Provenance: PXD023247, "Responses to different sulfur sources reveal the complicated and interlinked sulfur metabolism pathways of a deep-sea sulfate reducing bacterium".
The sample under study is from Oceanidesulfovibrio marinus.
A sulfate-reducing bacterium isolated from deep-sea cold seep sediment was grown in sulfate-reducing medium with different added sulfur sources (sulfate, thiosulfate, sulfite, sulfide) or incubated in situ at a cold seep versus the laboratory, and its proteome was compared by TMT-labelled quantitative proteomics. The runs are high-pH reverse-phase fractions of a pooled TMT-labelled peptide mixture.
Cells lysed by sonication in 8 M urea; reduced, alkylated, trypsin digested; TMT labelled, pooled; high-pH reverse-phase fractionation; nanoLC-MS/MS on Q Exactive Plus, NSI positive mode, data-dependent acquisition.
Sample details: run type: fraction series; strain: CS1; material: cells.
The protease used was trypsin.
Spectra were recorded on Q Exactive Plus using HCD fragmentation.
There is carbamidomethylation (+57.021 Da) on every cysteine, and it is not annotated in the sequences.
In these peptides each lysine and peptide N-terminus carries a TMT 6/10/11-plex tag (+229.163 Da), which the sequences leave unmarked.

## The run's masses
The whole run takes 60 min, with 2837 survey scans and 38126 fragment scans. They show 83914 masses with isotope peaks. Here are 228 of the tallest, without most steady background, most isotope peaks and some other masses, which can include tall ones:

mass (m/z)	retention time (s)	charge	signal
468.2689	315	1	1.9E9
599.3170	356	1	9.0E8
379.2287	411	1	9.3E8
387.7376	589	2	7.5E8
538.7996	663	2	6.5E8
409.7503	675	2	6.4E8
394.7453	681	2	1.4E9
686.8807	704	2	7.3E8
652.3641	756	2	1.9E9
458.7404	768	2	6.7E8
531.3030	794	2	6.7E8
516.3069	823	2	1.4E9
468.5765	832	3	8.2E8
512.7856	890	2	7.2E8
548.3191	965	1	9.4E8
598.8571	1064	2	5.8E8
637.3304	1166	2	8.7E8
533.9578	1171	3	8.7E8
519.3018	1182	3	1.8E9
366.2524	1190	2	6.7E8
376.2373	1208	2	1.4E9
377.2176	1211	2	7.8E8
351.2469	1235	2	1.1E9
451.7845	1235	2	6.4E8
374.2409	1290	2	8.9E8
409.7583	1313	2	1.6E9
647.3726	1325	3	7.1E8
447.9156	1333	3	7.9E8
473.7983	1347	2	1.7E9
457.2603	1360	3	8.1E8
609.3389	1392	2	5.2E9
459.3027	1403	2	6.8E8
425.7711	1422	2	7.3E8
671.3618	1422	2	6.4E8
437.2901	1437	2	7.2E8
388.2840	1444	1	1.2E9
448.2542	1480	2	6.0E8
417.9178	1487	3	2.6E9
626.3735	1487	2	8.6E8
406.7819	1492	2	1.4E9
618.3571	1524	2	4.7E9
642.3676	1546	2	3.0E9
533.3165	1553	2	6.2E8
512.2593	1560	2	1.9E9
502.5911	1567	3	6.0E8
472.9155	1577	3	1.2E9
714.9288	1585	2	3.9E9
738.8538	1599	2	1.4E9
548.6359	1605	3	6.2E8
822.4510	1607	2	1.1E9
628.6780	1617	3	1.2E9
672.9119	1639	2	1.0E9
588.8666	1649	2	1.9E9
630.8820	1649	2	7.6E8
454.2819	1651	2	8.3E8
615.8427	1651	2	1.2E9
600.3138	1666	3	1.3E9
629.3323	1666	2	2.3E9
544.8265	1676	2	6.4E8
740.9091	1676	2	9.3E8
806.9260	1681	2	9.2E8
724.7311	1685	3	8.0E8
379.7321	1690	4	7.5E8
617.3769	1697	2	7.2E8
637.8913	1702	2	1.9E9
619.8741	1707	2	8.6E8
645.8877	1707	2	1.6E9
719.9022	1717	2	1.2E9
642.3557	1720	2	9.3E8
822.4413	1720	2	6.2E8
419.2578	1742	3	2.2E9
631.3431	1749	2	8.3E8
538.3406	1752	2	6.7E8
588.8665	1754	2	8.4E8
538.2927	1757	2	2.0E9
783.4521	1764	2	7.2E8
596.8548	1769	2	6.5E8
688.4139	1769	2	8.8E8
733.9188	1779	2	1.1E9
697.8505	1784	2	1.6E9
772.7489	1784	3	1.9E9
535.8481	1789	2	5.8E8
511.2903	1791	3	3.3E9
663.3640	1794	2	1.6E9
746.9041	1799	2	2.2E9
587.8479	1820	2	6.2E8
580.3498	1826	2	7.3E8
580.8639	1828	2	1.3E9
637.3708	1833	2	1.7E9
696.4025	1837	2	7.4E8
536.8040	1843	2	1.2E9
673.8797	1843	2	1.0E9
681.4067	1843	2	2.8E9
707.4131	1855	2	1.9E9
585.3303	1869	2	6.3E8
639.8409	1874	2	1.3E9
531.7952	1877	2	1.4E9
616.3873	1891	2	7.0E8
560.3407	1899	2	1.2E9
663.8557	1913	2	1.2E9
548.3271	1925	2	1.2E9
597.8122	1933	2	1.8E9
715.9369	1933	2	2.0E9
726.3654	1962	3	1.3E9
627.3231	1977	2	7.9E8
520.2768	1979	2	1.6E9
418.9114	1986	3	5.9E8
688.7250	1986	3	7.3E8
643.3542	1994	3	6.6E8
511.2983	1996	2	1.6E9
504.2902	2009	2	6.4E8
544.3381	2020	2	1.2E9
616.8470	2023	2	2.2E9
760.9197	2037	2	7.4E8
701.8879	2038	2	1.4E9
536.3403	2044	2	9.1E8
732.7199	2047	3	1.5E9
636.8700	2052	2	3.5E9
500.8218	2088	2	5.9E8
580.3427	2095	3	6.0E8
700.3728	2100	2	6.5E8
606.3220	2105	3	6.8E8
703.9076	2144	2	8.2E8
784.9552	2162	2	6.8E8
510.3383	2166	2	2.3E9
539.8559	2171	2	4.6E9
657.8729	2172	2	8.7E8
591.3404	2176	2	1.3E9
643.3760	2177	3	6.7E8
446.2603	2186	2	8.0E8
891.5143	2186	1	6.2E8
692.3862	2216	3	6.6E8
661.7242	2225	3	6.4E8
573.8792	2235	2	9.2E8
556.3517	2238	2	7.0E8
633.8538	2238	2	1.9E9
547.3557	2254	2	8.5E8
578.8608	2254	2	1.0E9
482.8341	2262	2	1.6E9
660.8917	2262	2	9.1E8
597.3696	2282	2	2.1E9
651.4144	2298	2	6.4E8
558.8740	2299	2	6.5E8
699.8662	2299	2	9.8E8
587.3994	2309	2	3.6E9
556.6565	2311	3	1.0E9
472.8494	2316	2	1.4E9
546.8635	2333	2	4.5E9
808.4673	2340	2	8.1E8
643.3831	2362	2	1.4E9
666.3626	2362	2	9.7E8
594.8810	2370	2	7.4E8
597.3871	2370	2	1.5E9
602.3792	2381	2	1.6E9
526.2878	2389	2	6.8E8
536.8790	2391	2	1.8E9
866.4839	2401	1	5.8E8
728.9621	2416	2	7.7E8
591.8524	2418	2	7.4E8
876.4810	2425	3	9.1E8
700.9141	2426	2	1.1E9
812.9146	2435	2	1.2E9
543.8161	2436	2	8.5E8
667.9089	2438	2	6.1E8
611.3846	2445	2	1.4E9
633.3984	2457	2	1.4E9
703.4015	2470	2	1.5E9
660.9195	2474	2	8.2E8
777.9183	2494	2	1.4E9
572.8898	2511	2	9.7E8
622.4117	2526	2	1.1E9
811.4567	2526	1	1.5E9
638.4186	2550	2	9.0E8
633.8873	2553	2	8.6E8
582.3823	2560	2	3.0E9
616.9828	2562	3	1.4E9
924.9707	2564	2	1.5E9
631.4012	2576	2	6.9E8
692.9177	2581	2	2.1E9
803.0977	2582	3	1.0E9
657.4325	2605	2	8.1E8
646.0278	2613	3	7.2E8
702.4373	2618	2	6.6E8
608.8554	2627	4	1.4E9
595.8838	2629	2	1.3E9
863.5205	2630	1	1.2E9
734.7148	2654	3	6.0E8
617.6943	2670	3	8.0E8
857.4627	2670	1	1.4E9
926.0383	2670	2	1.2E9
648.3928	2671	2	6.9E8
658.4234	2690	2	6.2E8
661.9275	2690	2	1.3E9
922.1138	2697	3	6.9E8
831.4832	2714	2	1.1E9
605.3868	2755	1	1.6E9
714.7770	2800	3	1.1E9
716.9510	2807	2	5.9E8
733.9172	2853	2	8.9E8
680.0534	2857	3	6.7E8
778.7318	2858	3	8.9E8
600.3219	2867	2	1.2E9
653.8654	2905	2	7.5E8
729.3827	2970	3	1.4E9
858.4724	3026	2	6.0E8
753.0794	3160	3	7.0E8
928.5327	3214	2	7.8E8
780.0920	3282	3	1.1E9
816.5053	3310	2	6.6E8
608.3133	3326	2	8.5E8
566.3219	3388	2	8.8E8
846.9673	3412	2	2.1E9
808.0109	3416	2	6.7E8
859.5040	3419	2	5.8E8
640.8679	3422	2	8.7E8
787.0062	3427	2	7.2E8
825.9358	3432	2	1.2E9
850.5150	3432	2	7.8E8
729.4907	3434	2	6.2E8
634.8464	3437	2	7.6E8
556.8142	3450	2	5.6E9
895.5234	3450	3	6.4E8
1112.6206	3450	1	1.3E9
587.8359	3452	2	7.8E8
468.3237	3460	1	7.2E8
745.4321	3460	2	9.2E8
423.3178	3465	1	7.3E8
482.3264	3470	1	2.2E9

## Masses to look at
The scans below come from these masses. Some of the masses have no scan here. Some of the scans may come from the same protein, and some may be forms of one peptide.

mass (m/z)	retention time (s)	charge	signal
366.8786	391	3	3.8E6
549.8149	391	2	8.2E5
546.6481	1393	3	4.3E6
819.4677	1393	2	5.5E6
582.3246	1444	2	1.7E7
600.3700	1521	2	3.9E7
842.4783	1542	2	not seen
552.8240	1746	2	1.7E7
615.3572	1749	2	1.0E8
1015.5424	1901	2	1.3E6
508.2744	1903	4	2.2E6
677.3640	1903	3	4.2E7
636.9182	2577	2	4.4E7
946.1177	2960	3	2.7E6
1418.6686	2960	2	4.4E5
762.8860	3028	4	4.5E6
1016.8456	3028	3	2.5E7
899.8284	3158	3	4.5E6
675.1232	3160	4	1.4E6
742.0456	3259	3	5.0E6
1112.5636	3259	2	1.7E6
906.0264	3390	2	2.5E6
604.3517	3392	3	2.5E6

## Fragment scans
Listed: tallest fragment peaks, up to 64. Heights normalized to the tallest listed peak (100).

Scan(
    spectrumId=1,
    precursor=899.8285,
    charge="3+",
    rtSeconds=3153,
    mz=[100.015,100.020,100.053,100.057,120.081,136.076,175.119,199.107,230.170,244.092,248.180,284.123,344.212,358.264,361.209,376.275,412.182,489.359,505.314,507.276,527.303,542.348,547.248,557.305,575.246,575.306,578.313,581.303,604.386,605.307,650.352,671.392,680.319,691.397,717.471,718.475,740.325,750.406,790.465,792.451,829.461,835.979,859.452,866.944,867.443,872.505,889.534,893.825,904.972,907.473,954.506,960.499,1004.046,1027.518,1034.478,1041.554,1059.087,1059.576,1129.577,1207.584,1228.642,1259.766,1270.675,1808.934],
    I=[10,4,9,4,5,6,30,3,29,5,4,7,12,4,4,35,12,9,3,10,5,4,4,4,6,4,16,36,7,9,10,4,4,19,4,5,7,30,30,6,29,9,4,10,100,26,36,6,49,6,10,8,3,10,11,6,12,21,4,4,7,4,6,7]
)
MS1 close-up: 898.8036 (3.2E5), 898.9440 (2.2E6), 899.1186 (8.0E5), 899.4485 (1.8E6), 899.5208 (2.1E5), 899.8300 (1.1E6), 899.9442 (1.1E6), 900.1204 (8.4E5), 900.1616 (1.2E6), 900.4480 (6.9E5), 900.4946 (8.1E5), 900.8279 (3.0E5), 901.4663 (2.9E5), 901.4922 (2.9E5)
Putative peptide: NYALVVPPDKDFALDAFTSR (99%)
Ions assigned:
- F immonium, 120.081
- Y immonium, 136.076
- y1, 175.119
- whole tag, 230.170
- b1, 344.212
- b2, 507.276
- b3, 578.313
- y5, 581.303
- b4, 691.397
- y11²⁺, 750.406
- b5, 790.465
- b11²⁺, 835.979
- b6-NH3, 872.505
- b6, 889.534
- prec-H2O³⁺, 893.825
- y14²⁺, 904.972
- y15²⁺, 954.506
- y16²⁺, 1004.046
- y9, 1027.518
- b15²⁺, 1059.087
- y14, 1808.934
Another precursor seems to contribute: FCIPDGDPTSGVALEDGMDIK (3+), giving y1 376.275, y2 489.359, y3 604.386, b3 650.352, y5 792.451, y6 907.473, b7 1034.478

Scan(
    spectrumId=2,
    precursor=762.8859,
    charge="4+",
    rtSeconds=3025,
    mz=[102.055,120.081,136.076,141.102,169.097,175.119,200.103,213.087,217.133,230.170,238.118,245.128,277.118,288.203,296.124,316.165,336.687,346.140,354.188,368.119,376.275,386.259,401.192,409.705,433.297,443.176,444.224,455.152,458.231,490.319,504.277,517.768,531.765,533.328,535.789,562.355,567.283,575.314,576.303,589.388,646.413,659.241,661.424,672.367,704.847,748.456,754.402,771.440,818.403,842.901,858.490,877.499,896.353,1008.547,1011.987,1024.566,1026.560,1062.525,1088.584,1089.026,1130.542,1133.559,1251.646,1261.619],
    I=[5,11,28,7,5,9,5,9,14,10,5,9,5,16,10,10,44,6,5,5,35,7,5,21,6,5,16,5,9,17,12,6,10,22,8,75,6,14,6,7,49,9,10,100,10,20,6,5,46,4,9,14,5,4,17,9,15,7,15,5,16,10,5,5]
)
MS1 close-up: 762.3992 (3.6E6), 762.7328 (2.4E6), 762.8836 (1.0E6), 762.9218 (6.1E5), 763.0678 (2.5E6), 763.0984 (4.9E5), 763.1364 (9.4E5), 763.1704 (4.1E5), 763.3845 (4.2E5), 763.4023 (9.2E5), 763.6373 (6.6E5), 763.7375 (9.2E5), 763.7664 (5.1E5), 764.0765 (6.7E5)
Putative peptide: GVFLPDTEYLGFSHDDPGTVPASELR (99%)
Ions assigned:
- E immonium, 102.055
- F immonium, 120.081
- Y immonium, 136.076
- internal PA-CO, 141.102
- internal PA, 169.097
- y1, 175.119
- internal PD, 213.087
- whole tag, 230.170
- y2, 288.203
- y6²⁺, 336.687
- internal HDD, 368.119
- b2, 386.259
- internal PDTE, 443.176
- internal SHDD, 455.152
- y4, 504.277
- b3, 533.328
- y5, 575.314
- b4, 646.413
- y6, 672.367
- y7-NH3, 754.402
- y7, 771.440
- y16²⁺, 842.901
- b6, 858.490
- y10-H2O, 1008.547
- b16²⁺, 1011.987
- y10, 1026.560
- b8, 1088.584
- b18²⁺, 1089.026
- b19-H2O²⁺, 1130.542
- b9, 1251.646

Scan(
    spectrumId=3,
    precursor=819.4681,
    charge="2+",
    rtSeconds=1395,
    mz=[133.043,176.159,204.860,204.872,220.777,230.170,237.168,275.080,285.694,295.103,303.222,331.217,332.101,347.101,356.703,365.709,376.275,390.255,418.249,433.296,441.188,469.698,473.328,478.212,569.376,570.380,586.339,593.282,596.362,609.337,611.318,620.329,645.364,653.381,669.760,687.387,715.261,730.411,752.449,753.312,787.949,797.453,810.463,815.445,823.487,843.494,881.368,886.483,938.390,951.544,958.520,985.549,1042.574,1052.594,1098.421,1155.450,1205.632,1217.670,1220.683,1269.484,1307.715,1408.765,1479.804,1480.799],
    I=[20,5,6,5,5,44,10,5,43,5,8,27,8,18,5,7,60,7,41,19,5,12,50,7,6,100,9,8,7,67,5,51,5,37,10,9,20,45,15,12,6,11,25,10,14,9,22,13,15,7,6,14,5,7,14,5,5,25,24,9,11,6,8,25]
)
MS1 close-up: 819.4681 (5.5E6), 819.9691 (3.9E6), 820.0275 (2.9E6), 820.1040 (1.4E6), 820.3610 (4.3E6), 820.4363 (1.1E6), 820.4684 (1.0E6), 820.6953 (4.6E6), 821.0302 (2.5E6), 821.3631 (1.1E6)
Putative peptide: TSPATQAVGYGK (99%)
Ions assigned:
- whole tag, 230.170
- a1, 303.222
- b1, 331.217
- y1, 376.275
- a2, 390.255
- b2, 418.249
- y2, 433.296
- b4, 586.339
- y3, 596.362
- y4, 653.381
- b5, 687.387
- y5, 752.449
- prec-H2O²⁺, 810.463
- b6, 815.445
- y6, 823.487
- b7, 886.483
- y7, 951.544
- b8, 985.549
- b9, 1042.574
- y8, 1052.594
- b10, 1205.632
- y10, 1220.683
- y11, 1307.715

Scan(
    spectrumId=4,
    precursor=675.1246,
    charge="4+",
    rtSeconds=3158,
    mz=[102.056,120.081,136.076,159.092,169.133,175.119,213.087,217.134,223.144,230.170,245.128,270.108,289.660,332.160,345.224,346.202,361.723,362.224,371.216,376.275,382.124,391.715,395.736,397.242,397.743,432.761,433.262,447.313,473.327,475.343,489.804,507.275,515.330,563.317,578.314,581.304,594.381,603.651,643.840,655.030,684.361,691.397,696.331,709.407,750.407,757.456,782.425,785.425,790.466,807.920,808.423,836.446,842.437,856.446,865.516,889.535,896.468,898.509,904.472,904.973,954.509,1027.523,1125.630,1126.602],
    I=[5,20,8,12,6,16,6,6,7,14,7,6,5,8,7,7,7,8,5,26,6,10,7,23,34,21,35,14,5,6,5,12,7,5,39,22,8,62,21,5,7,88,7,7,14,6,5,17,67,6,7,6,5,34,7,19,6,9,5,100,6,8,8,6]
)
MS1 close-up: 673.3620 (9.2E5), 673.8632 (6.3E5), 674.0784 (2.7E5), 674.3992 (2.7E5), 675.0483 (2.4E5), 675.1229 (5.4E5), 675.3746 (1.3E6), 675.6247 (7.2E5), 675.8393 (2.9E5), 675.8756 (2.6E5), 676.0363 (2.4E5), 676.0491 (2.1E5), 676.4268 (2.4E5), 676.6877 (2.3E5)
The same neutral mass as scan 1, in a different charge state and at about the same time. Recurring here: scan 1's b5, b6, y1, y5, y9, y11²⁺, y14²⁺ and y15²⁺.
Putative peptide: NYALVVPPDKDFALDAFTSR (99%)
Ions assigned:
- F immonium, 120.081
- Y immonium, 136.076
- y1, 175.119
- internal PD, 213.087
- whole tag, 230.170
- b2, 507.275
- b3, 578.314
- y5, 581.304
- y14³⁺, 603.651
- b4, 691.397
- y6, 696.331
- y11²⁺, 750.407
- internal PPDKD, 782.425
- y19³⁺, 785.425
- b5, 790.466
- y12²⁺, 807.920
- y12²⁺+i, 808.423
- y13²⁺, 856.446
- b6, 889.535
- y14-NH3²⁺, 896.468
- y14²⁺, 904.973
- y15²⁺, 954.509
- y9, 1027.523
Another precursor seems to contribute: VPETELPDGVEIGAVLR (3+), giving y5 515.330, y7 757.456, b6 898.509, y11 1125.630

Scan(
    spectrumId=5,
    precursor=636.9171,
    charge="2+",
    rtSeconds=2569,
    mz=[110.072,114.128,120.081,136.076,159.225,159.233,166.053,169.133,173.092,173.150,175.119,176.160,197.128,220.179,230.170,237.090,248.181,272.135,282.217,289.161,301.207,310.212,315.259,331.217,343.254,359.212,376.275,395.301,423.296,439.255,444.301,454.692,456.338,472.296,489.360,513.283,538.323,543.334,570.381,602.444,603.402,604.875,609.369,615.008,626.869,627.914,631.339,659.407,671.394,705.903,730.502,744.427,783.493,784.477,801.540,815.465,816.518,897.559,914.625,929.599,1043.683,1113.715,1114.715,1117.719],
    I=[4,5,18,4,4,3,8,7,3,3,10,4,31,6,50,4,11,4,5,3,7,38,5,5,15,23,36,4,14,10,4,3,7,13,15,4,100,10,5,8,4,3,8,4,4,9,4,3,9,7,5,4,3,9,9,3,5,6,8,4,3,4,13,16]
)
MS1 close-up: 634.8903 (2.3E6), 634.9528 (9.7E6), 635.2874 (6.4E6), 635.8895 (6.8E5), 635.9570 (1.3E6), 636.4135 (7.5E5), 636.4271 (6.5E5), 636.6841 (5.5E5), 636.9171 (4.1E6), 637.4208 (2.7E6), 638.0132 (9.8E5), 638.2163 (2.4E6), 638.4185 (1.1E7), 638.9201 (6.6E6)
Putative peptide: EIAQLLK (99%)
Ions assigned:
- whole tag, 230.170
- a1, 331.217
- b1, 359.212
- y1, 376.275
- a2, 444.301
- b2, 472.296
- y2, 489.360
- b3, 543.334
- y3, 602.444
- prec-H2O²⁺, 627.914
- b4, 671.394
- y4, 730.502
- b5, 784.477
- y5, 801.540
- b6, 897.559
- y6, 914.625

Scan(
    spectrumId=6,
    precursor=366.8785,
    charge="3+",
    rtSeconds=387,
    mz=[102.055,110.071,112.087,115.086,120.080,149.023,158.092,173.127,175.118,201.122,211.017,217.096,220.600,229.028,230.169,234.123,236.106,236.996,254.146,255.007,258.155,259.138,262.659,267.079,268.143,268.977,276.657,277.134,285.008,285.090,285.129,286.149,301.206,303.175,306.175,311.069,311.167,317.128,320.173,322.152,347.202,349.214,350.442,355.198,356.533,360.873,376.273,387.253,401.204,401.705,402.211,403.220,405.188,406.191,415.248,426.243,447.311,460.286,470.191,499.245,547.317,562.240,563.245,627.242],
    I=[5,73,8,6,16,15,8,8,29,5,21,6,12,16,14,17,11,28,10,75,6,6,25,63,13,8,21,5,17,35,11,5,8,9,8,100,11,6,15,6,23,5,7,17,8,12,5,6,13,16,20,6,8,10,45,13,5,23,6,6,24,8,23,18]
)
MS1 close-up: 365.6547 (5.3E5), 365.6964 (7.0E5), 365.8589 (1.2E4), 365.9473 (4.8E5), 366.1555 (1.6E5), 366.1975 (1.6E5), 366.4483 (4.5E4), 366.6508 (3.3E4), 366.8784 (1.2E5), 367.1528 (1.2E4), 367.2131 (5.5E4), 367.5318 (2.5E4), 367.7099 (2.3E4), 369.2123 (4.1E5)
Putative peptide: ANHSLATR (99%)
Ions assigned:
- H immonium, 110.071
- R-NH3 immonium, 112.087
- y1-NH3, 158.092
- y1, 175.118
- whole tag, 230.169
- y2-H2O, 258.155
- y2-NH3, 259.138
- b3-NH3²⁺, 268.143
- b3²⁺, 276.657
- b1, 301.206
- b4-H2O²⁺, 311.167
- b4²⁺, 320.173
- y3, 347.202
- prec-H2O³⁺, 360.873
- a2, 387.253
- b2, 415.248
- y4, 460.286
- y5, 547.317

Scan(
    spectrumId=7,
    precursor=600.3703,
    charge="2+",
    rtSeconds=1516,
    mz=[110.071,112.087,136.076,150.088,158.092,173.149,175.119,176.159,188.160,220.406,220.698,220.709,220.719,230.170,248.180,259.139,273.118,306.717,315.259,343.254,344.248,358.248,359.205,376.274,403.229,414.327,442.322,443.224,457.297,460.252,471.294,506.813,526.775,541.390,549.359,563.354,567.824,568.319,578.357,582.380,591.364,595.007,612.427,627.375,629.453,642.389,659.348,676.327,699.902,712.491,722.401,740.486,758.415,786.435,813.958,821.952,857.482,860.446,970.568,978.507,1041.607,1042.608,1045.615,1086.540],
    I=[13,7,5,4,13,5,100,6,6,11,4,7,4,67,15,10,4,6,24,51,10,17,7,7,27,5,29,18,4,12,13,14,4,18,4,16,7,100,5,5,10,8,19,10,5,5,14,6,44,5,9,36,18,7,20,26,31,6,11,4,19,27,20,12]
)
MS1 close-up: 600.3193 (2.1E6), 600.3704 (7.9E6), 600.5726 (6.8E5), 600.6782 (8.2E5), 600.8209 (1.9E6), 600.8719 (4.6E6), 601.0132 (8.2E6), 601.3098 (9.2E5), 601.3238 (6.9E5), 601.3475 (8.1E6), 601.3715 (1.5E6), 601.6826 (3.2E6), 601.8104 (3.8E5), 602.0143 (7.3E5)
Putative peptide: LVVAQPSTR (99%)
Ions assigned:
- R-NH3 immonium, 112.087
- y1-NH3, 158.092
- y1, 175.119
- whole tag, 230.170
- y2-NH3, 259.139
- a1, 315.259
- b1, 343.254
- a2, 414.327
- b2, 442.322
- y4-NH3, 443.224
- y4, 460.252
- b3, 541.390
- prec-H2O²⁺, 591.364
- b4, 612.427
- y6, 659.348
- a5, 712.491
- b5, 740.486
- y7, 758.415
- y8, 857.482

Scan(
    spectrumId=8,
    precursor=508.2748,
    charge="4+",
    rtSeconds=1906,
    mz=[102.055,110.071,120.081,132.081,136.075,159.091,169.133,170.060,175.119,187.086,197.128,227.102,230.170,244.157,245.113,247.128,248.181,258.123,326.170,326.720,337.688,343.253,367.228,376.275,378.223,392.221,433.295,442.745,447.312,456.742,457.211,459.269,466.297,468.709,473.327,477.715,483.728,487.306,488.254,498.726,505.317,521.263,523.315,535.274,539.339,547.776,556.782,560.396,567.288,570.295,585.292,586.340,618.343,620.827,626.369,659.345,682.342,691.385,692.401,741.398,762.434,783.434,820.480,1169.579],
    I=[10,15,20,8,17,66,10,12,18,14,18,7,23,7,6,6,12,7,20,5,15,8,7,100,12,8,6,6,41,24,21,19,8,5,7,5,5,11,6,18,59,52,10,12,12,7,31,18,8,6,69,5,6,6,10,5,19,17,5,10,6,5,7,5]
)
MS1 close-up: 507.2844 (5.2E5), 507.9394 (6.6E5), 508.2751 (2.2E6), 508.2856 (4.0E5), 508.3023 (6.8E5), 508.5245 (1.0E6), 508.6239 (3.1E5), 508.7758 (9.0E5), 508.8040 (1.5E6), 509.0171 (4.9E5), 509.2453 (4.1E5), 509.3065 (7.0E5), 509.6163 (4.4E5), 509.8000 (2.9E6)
Putative peptide: HVGPYEEAGVAWEK (99%)
Ions assigned:
- E immonium, 102.055
- H immonium, 110.071
- Y immonium, 136.075
- W immonium, 159.091
- whole tag, 230.170
- y2-H2O²⁺, 244.157
- internal AW, 258.123
- y3-NH3²⁺, 337.688
- b1, 367.228
- y1, 376.275
- b5²⁺, 392.221
- b6²⁺, 456.742
- b2, 466.297
- y2-H2O, 487.306
- y2, 505.317
- b7²⁺, 521.263
- b3, 523.315
- b8-H2O²⁺, 547.776
- b8²⁺, 556.782
- b9²⁺, 585.292
- y4, 762.434
- b5, 783.434
- b9, 1169.579

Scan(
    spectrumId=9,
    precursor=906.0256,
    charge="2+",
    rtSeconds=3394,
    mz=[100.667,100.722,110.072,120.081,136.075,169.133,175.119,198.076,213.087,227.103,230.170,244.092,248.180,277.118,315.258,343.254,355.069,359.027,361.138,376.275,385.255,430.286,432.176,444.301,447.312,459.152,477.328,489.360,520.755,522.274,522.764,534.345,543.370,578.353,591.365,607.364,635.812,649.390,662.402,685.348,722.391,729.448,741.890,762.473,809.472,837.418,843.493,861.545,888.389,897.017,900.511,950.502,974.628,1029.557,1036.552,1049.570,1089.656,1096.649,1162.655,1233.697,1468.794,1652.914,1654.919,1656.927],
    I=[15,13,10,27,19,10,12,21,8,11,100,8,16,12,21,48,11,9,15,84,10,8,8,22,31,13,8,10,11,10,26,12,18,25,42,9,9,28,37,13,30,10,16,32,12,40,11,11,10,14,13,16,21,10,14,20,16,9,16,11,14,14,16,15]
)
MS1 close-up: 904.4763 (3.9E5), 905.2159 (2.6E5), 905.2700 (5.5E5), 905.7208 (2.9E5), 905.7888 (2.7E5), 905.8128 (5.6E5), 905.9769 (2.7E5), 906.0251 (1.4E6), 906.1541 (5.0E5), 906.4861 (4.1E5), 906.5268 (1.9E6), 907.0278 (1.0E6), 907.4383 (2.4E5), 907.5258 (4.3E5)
Putative peptide: LTYDDLVLAMAK (99%)
Ions assigned:
- Y immonium, 136.075
- whole tag, 230.170
- a1, 315.258
- b1, 343.254
- y1, 376.275
- y2-NH3, 430.286
- b2, 444.301
- y2, 447.312
- y3, 578.353
- b3, 607.364
- y4, 649.390
- b4, 722.391
- y5, 762.473
- b5, 837.418
- y6, 861.545
- prec-H2O²⁺, 897.017
- b6, 950.502
- y7, 974.628
- b7, 1049.570
- y8, 1089.656
- b8, 1162.655
- b9, 1233.697
- y11, 1468.794
Another precursor seems to contribute: TVLWNGPVGAFEYDQFAGGTK (3+), giving y3 534.345, b3 543.370, y4 591.365, y5 662.402, b4 729.448, y6 809.472, b5 843.493, b6 900.511

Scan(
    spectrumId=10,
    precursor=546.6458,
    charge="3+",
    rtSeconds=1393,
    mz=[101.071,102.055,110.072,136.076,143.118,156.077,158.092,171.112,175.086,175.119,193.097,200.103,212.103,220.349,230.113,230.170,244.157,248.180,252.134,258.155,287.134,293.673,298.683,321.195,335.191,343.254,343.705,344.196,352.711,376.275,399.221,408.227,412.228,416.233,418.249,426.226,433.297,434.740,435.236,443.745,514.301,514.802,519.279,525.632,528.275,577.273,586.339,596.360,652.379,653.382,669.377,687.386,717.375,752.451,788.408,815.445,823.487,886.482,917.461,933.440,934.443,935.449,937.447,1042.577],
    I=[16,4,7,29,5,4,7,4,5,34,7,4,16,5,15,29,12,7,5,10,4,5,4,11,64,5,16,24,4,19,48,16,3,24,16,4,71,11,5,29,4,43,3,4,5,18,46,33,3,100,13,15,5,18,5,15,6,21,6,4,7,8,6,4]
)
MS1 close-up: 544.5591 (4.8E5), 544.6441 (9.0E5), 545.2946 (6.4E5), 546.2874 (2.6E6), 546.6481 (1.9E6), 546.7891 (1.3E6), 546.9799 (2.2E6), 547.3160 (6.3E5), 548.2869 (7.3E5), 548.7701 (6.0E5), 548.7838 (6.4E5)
The same neutral mass as scan 3, at another charge and at about the same time. Shared peaks include scan 3's b7, b9, y1, y2, y3, y4, y5 and y6.
Putative peptide: TSPATQAVGYGK (99%)
Ions assigned:
- Q immonium, 101.071
- Y immonium, 136.076
- internal AV-CO, 143.118
- internal AV, 171.112
- internal QA, 200.103
- internal TQ-H2O, 212.103
- internal TQ, 230.113
- whole tag, 230.170
- y3²⁺, 298.683
- y1, 376.275
- b2, 418.249
- y2, 433.297
- b4, 586.339
- y3, 596.360
- y4, 653.382
- b5-H2O, 669.377
- b5, 687.386
- y5, 752.451
- b6, 815.445
- y6, 823.487
- b7, 886.482
- b9, 1042.577

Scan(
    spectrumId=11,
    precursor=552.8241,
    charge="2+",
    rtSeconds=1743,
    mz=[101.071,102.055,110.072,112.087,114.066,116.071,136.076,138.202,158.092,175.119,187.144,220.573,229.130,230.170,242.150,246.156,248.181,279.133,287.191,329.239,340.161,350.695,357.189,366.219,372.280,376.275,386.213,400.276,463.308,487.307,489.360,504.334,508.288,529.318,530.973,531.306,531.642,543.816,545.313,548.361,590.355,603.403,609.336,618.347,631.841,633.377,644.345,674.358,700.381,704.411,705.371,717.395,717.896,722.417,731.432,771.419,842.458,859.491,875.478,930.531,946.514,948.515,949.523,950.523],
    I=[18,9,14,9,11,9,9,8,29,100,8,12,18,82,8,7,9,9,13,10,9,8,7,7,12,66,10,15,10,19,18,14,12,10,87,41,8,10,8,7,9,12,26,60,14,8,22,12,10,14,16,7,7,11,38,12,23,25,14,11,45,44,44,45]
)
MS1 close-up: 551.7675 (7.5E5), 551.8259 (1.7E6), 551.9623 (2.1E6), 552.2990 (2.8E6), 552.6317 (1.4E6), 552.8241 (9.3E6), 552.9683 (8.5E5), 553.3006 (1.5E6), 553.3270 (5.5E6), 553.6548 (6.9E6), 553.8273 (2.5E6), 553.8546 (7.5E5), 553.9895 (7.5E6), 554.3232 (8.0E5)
Putative peptide: GISMLQAR (99%)
Ions assigned:
- Q immonium, 101.071
- R-NH3 immonium, 112.087
- y1-NH3, 158.092
- y1, 175.119
- y2-NH3, 229.130
- whole tag, 230.170
- y2, 246.156
- b1, 287.191
- y3-NH3, 357.189
- a2, 372.280
- b2, 400.276
- b3, 487.307
- prec-H2O²⁺, 543.816
- a4, 590.355
- b4, 618.347
- y6, 705.371
- b5, 731.432
- b6-NH3, 842.458
- b6, 859.491
- b7, 930.531
Another precursor seems to contribute: QNVEAALAEQK (3+), giving y1 376.275, y2 504.334, y3 633.377, b4 700.381, y4 704.411, b5 771.419

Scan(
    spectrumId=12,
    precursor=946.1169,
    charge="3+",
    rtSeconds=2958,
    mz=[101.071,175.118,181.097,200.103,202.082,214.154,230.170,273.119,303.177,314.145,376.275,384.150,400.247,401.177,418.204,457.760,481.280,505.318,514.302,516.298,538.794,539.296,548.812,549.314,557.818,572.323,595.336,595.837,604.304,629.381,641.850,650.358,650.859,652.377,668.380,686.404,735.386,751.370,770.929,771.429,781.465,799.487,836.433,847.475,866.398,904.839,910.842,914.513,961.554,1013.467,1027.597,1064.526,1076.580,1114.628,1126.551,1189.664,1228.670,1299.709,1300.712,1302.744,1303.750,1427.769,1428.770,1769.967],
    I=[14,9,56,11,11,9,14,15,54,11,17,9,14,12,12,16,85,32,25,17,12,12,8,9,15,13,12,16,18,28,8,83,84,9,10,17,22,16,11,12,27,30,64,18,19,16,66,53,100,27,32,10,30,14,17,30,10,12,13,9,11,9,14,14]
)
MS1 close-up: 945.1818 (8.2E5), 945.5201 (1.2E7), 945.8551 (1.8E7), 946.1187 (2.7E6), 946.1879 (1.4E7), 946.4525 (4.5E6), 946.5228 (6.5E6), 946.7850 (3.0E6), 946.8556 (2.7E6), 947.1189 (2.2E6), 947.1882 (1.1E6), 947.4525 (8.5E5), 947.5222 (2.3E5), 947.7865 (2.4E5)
Putative peptide: ENVYTPMTSDSQQLFDFSVDQR (99%)
Ions assigned:
- Q immonium, 101.071
- y1, 175.118
- whole tag, 230.170
- y2, 303.177
- y3-NH3, 401.177
- y3, 418.204
- b3, 572.323
- y5, 604.304
- b4, 735.386
- y6, 751.370
- b5, 836.433
- y7, 866.398
- y8, 1013.467
- b7, 1064.526
- y9, 1126.551

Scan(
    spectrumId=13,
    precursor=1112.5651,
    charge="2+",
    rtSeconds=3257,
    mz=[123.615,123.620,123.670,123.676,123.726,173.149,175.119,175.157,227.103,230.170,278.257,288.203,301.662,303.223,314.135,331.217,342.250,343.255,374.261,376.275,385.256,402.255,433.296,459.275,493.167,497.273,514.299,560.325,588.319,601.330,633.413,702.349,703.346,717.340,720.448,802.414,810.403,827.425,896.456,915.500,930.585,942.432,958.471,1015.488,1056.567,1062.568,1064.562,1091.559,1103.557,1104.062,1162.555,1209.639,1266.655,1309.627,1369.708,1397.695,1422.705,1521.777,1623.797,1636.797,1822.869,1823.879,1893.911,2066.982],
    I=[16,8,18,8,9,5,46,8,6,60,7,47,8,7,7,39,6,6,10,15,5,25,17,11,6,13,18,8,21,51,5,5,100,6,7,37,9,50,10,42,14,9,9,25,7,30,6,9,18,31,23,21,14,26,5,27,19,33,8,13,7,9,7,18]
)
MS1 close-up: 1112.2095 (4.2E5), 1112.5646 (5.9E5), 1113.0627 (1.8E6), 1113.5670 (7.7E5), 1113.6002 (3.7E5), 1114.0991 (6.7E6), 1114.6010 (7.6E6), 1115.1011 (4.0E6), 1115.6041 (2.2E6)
Putative peptide: TAGEDVLFFGMPESPELR (99%)
Ions assigned:
- y1, 175.119
- internal PE, 227.103
- whole tag, 230.170
- y2, 288.203
- a1, 303.223
- internal PES, 314.135
- b1, 331.217
- a2, 374.261
- b2, 402.255
- b3, 459.275
- y4-NH3, 497.273
- y4, 514.299
- a4, 560.325
- b4, 588.319
- y5, 601.330
- b5, 703.346
- b6, 802.414
- y7-NH3, 810.403
- y7, 827.425
- b7, 915.500
- y8, 958.471
- y9, 1015.488
- b8, 1062.568
- prec-H2O²⁺, 1103.557
- prec-H2O²⁺+i, 1104.062
- y10, 1162.555
- b9, 1209.639
- b10, 1266.655
- y11, 1309.627
- a11, 1369.708
- b11, 1397.695
- y12, 1422.705
- y13, 1521.777
- b13, 1623.797
- y14, 1636.797
- y16, 1822.869
- y16+i, 1823.879
- y17, 1893.911

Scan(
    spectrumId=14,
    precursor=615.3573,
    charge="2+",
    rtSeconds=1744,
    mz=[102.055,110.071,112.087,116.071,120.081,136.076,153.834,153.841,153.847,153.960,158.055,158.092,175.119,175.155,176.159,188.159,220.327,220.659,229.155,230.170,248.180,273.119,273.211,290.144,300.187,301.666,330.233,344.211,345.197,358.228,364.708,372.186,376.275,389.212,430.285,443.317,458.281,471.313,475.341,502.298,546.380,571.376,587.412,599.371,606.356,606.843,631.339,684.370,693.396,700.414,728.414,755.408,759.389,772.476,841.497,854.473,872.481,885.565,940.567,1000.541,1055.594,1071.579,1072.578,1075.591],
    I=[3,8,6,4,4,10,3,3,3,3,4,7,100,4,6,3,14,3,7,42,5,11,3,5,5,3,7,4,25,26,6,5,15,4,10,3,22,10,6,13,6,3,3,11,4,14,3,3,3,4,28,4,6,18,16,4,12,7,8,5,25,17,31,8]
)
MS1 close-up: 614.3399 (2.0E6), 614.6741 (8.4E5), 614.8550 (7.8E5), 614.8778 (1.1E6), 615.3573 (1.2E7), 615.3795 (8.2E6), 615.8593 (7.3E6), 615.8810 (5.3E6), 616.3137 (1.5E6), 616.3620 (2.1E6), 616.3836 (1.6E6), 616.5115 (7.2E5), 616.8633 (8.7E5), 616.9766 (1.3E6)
Putative peptide: QLQELVDR (99%)
Ions assigned:
- E immonium, 102.055
- R-NH3 immonium, 112.087
- y1-NH3, 158.092
- y1, 175.119
- whole tag, 230.170
- y2-NH3, 273.119
- y2, 290.144
- a1, 330.233
- b1, 358.228
- y3-NH3, 372.186
- y3, 389.212
- a2, 443.317
- b2, 471.313
- y4, 502.298
- a3, 571.376
- b3, 599.371
- prec-H2O²⁺, 606.356
- prec-NH3²⁺, 606.843
- y5, 631.339
- a4, 700.414
- b4, 728.414
- b5, 841.497
- y7-H2O, 854.473
- y7, 872.481
- b6, 940.567
- b7, 1055.594

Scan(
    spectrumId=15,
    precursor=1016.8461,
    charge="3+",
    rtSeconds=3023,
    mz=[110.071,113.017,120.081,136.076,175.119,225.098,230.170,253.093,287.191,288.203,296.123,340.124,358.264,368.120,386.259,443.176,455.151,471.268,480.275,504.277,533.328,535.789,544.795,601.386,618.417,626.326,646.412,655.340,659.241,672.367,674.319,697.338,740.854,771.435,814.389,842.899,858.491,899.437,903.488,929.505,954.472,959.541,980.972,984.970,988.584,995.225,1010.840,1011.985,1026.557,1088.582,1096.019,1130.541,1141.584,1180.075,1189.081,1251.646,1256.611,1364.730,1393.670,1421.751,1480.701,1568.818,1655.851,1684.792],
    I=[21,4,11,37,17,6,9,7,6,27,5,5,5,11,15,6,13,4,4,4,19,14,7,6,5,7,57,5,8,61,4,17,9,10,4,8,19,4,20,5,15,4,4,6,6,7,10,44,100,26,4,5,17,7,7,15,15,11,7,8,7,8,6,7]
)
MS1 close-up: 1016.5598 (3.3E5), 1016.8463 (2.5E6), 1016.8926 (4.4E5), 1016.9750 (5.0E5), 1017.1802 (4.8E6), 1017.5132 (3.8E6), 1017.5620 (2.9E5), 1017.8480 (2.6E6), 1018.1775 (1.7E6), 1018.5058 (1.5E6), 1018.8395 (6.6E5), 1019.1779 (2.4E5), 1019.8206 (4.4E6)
The same neutral mass as scan 2, in a different charge state and at about the same time. Shared peaks include scan 2's b16²⁺, y1, y2, y4, y6, y7, y10 and y16²⁺.
Putative peptide: GVFLPDTEYLGFSHDDPGTVPASELR (99%)
Ions assigned:
- H immonium, 110.071
- F immonium, 120.081
- Y immonium, 136.076
- y1, 175.119
- internal SH, 225.098
- whole tag, 230.170
- internal HD, 253.093
- b1, 287.191
- y2, 288.203
- internal SHD, 340.124
- a2, 358.264
- internal HDD, 368.120
- b2, 386.259
- internal PDTE, 443.176
- internal SHDD, 455.151
- y4, 504.277
- b3, 533.328
- a4, 618.417
- b4, 646.412
- y6-NH3, 655.340
- y6, 672.367
- y13²⁺, 697.338
- y14²⁺, 740.854
- y7, 771.435
- y15²⁺, 814.389
- y16²⁺, 842.899
- b6, 858.491
- y17²⁺, 899.437
- y9, 929.505
- b15²⁺, 954.472
- b7, 959.541
- y18²⁺, 980.972
- prec-H2O³⁺, 1010.840
- b16²⁺, 1011.985
- y10, 1026.557
- b8, 1088.582
- y20²⁺, 1096.019
- b19-H2O²⁺, 1130.541
- y11, 1141.584
- b20-H2O²⁺, 1180.075
- b20²⁺, 1189.081
- b9, 1251.646
- y12, 1256.611
- b10, 1364.730
- y13, 1393.670
- b11, 1421.751
- y14, 1480.701
- b12, 1568.818
- b13, 1655.851
- y16, 1684.792

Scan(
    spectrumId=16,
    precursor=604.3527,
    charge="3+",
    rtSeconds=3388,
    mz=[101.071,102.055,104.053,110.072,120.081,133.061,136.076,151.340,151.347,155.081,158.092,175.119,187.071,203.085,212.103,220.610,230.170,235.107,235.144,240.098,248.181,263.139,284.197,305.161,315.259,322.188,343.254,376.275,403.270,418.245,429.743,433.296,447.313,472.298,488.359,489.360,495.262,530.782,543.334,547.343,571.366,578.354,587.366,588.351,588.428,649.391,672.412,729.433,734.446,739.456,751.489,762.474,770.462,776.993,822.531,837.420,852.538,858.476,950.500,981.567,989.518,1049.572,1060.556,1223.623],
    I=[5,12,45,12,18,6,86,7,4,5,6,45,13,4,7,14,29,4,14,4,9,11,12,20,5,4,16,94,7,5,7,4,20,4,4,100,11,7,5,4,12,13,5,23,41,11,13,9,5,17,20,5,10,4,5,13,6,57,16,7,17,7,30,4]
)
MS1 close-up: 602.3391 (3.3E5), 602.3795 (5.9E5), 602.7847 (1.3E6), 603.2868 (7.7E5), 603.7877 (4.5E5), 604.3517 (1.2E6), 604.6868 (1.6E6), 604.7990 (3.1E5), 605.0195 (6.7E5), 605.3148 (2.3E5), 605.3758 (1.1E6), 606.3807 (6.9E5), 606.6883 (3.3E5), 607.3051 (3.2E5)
Same neutral mass as scan 9, in a different charge state and at about the same time. Shared peaks include that scan's b5, b6, b7, y1, y2, y3, y4 and y5.
Putative peptide: LTYDDLVLAMAK (98%)
Ions assigned:
- M immonium, 104.053
- Y immonium, 136.076
- whole tag, 230.170
- internal VLA, 284.197
- a1, 315.259
- b1, 343.254
- y1, 376.275
- y2, 447.313
- y3, 578.354
- y4, 649.391
- y5, 762.474
- b5, 837.420
- b6, 950.500
- b7, 1049.572
Another precursor seems to contribute: LESLGEMAYVLK (3+), giving b2 472.298, y2 489.360, y3 588.428, b4 672.412, b5 729.433, y4 751.489, y5 822.531, b6 858.476, b7 989.518, b8 1060.556, b9 1223.623

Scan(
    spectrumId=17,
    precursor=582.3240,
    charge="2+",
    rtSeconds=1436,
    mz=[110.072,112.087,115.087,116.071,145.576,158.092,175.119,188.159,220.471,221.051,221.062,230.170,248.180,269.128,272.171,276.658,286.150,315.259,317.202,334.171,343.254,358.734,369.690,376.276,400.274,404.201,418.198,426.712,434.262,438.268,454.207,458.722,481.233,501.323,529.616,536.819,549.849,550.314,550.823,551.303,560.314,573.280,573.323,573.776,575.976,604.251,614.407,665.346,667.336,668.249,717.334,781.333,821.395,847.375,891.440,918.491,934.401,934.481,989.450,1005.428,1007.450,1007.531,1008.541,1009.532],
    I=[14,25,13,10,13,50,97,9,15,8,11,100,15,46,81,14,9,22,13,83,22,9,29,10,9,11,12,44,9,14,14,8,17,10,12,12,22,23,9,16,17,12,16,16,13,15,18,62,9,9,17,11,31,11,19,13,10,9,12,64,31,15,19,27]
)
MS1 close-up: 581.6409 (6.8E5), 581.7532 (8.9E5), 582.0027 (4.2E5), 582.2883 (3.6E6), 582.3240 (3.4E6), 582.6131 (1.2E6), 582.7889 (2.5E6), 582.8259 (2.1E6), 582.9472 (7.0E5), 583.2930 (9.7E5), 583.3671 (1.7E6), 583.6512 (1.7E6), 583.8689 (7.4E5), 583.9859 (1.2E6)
Putative peptide: LGTLCSGAR (99%)
Ions assigned:
- R-NH3 immonium, 112.087
- y1-NH3, 158.092
- y1, 175.119
- whole tag, 230.170
- y3-NH3, 286.150
- a1, 315.259
- b1, 343.254
- b2, 400.274
- b3, 501.323
- prec-H2O²⁺, 573.323
- b4, 614.407
- y8, 821.395
- b7, 918.491

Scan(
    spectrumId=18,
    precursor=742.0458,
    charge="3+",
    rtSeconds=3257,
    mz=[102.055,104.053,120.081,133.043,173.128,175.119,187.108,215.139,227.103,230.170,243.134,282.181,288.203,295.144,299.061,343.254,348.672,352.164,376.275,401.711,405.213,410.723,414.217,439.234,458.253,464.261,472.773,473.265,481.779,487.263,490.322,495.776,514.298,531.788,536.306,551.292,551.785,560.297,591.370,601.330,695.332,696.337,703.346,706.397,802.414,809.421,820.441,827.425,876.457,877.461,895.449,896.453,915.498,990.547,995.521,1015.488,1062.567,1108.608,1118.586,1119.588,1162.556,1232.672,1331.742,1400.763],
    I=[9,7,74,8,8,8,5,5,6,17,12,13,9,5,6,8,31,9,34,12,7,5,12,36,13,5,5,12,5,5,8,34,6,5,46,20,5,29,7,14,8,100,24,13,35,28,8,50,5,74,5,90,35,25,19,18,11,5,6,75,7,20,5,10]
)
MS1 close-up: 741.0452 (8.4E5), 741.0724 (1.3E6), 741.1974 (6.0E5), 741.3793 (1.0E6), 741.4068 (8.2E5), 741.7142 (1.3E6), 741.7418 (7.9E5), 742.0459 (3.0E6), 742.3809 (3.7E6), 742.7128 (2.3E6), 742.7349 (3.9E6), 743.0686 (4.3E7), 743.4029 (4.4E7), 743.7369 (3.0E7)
Same neutral mass as scan 13, at another charge and at about the same time. Shared peaks include scan 13's b8, y1, y2, y4, y5, y7, y9 and y10.
Putative peptide: TAGEDVLFFGMPESPELR (99%)
Ions assigned:
- E immonium, 102.055
- M immonium, 104.053
- F immonium, 120.081
- y1, 175.119
- whole tag, 230.170
- y2, 288.203
- internal FFG, 352.164
- y7-H2O²⁺, 405.213
- y7²⁺, 414.217
- y4, 514.298
- y5, 601.330
- b5, 703.346
- b6, 802.414
- y7-H2O, 809.421
- y7, 827.425
- b7, 915.498
- y9, 1015.488
- b8, 1062.567
- y10, 1162.556

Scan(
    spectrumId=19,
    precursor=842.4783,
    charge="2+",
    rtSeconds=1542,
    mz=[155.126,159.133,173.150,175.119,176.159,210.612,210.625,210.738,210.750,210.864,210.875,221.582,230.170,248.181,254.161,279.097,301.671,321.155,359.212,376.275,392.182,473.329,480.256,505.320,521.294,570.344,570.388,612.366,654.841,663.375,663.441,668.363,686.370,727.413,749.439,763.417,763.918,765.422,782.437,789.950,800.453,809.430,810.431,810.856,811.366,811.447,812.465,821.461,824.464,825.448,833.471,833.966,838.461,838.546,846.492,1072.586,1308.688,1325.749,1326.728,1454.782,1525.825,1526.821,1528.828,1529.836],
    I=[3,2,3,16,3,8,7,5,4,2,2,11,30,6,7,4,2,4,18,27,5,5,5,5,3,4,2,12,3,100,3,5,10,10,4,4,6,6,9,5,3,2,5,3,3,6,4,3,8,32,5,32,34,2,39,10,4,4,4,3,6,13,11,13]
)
Putative peptide: EPRPEPPFEK (98%)
Ions assigned:
- whole tag, 230.170
- internal PR, 254.161
- b1, 359.212
- y1, 376.275
- internal PRPE, 480.256
- y2, 505.320
- b3, 612.366
- b9²⁺, 654.841
- y9²⁺, 663.375
- y4, 749.439
- prec-H2O²⁺, 833.471
- prec-NH3²⁺, 833.966
- b5, 838.461
- y5, 846.492
- y7, 1072.586
- b9, 1308.688
- y9, 1325.749

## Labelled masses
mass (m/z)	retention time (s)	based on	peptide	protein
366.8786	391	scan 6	ANHSLATR	NFACT RNA-binding domain-containing protein (A0A6P1ZGL4)
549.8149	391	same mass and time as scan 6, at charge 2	ANHSLATR	NFACT RNA-binding domain-containing protein (A0A6P1ZGL4)
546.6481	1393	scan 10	TSPATQAVGYGK	M1 family metallopeptidase (A0ABX6NEV9)
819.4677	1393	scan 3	TSPATQAVGYGK	M1 family metallopeptidase (A0ABX6NEV9)
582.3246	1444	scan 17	LGTLCSGAR	NFACT RNA-binding domain-containing protein (A0A6P1ZGL4)
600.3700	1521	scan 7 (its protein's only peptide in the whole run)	LVVAQPSTR	Efflux RND transporter periplasmic adaptor subunit (A0ABX6NKD8) (rests on one peptide)
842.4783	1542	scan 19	EPRPEPPFEK	GyrI-like domain-containing protein (A0ABX6NKB6)
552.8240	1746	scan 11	GISMLQAR	NFACT RNA-binding domain-containing protein (A0A6P1ZGL4)
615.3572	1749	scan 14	QLQELVDR	Polysaccharide chain length determinant protein, PEP-CTERM locus subfamily (A0ABX6NAU2)
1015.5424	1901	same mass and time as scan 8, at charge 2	HVGPYEEAGVAWEK	GyrI-like domain-containing protein (A0ABX6NKB6)
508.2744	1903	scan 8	HVGPYEEAGVAWEK	GyrI-like domain-containing protein (A0ABX6NKB6)
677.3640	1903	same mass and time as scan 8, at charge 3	HVGPYEEAGVAWEK	GyrI-like domain-containing protein (A0ABX6NKB6)
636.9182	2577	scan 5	EIAQLLK	NFACT RNA-binding domain-containing protein (A0A6P1ZGL4)
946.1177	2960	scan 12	ENVYTPMTSDSQQLFDFSVDQR	Polysaccharide chain length determinant protein, PEP-CTERM locus subfamily (A0ABX6NAU2)
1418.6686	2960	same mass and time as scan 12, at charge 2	ENVYTPMTSDSQQLFDFSVDQR	Polysaccharide chain length determinant protein, PEP-CTERM locus subfamily (A0ABX6NAU2)
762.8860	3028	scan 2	GVFLPDTEYLGFSHDDPGTVPASELR	GyrI-like domain-containing protein (A0ABX6NKB6)
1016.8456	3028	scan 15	GVFLPDTEYLGFSHDDPGTVPASELR	GyrI-like domain-containing protein (A0ABX6NKB6)
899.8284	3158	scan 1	NYALVVPPDKDFALDAFTSR	M1 family metallopeptidase (A0ABX6NEV9)
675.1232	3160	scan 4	NYALVVPPDKDFALDAFTSR	M1 family metallopeptidase (A0ABX6NEV9)
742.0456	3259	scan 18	TAGEDVLFFGMPESPELR	M1 family metallopeptidase (A0ABX6NEV9)
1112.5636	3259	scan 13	TAGEDVLFFGMPESPELR	M1 family metallopeptidase (A0ABX6NEV9)
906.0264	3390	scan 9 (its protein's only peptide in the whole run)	LTYDDLVLAMAK	Uncharacterized protein (A0ABX6NFX1) (rests on one peptide)
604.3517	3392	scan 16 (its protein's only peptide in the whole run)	LTYDDLVLAMAK	Uncharacterized protein (A0ABX6NFX1) (rests on one peptide)

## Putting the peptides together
- Scans 1, 3, 4, 10, 13 and 18: 3 peptides of M1 family metallopeptidase (E8L03_09470, A0ABX6NEV9). These scans cover residues 349-380 and 589-606 of its 715 residues.
- Scans 2, 8, 15 and 19: 3 peptides of GyrI-like domain-containing protein (E8L03_16795, A0ABX6NKB6). These scans cover residues 18-31, 40-65 and 122-131 of its 153 residues.
- Scans 5, 6, 11 and 17: 4 peptides of NFACT RNA-binding domain-containing protein (DQK91_15105, A0A6P1ZGL4). These scans cover residues 36-44, 310-316, 367-374 and 433-440 of its 539 residues.
- Scans 12 and 14: 2 peptides of Polysaccharide chain length determinant protein, PEP-CTERM locus subfamily (E8L03_01685, A0ABX6NAU2). These scans cover residues 60-81 and 362-369 of its 494 residues.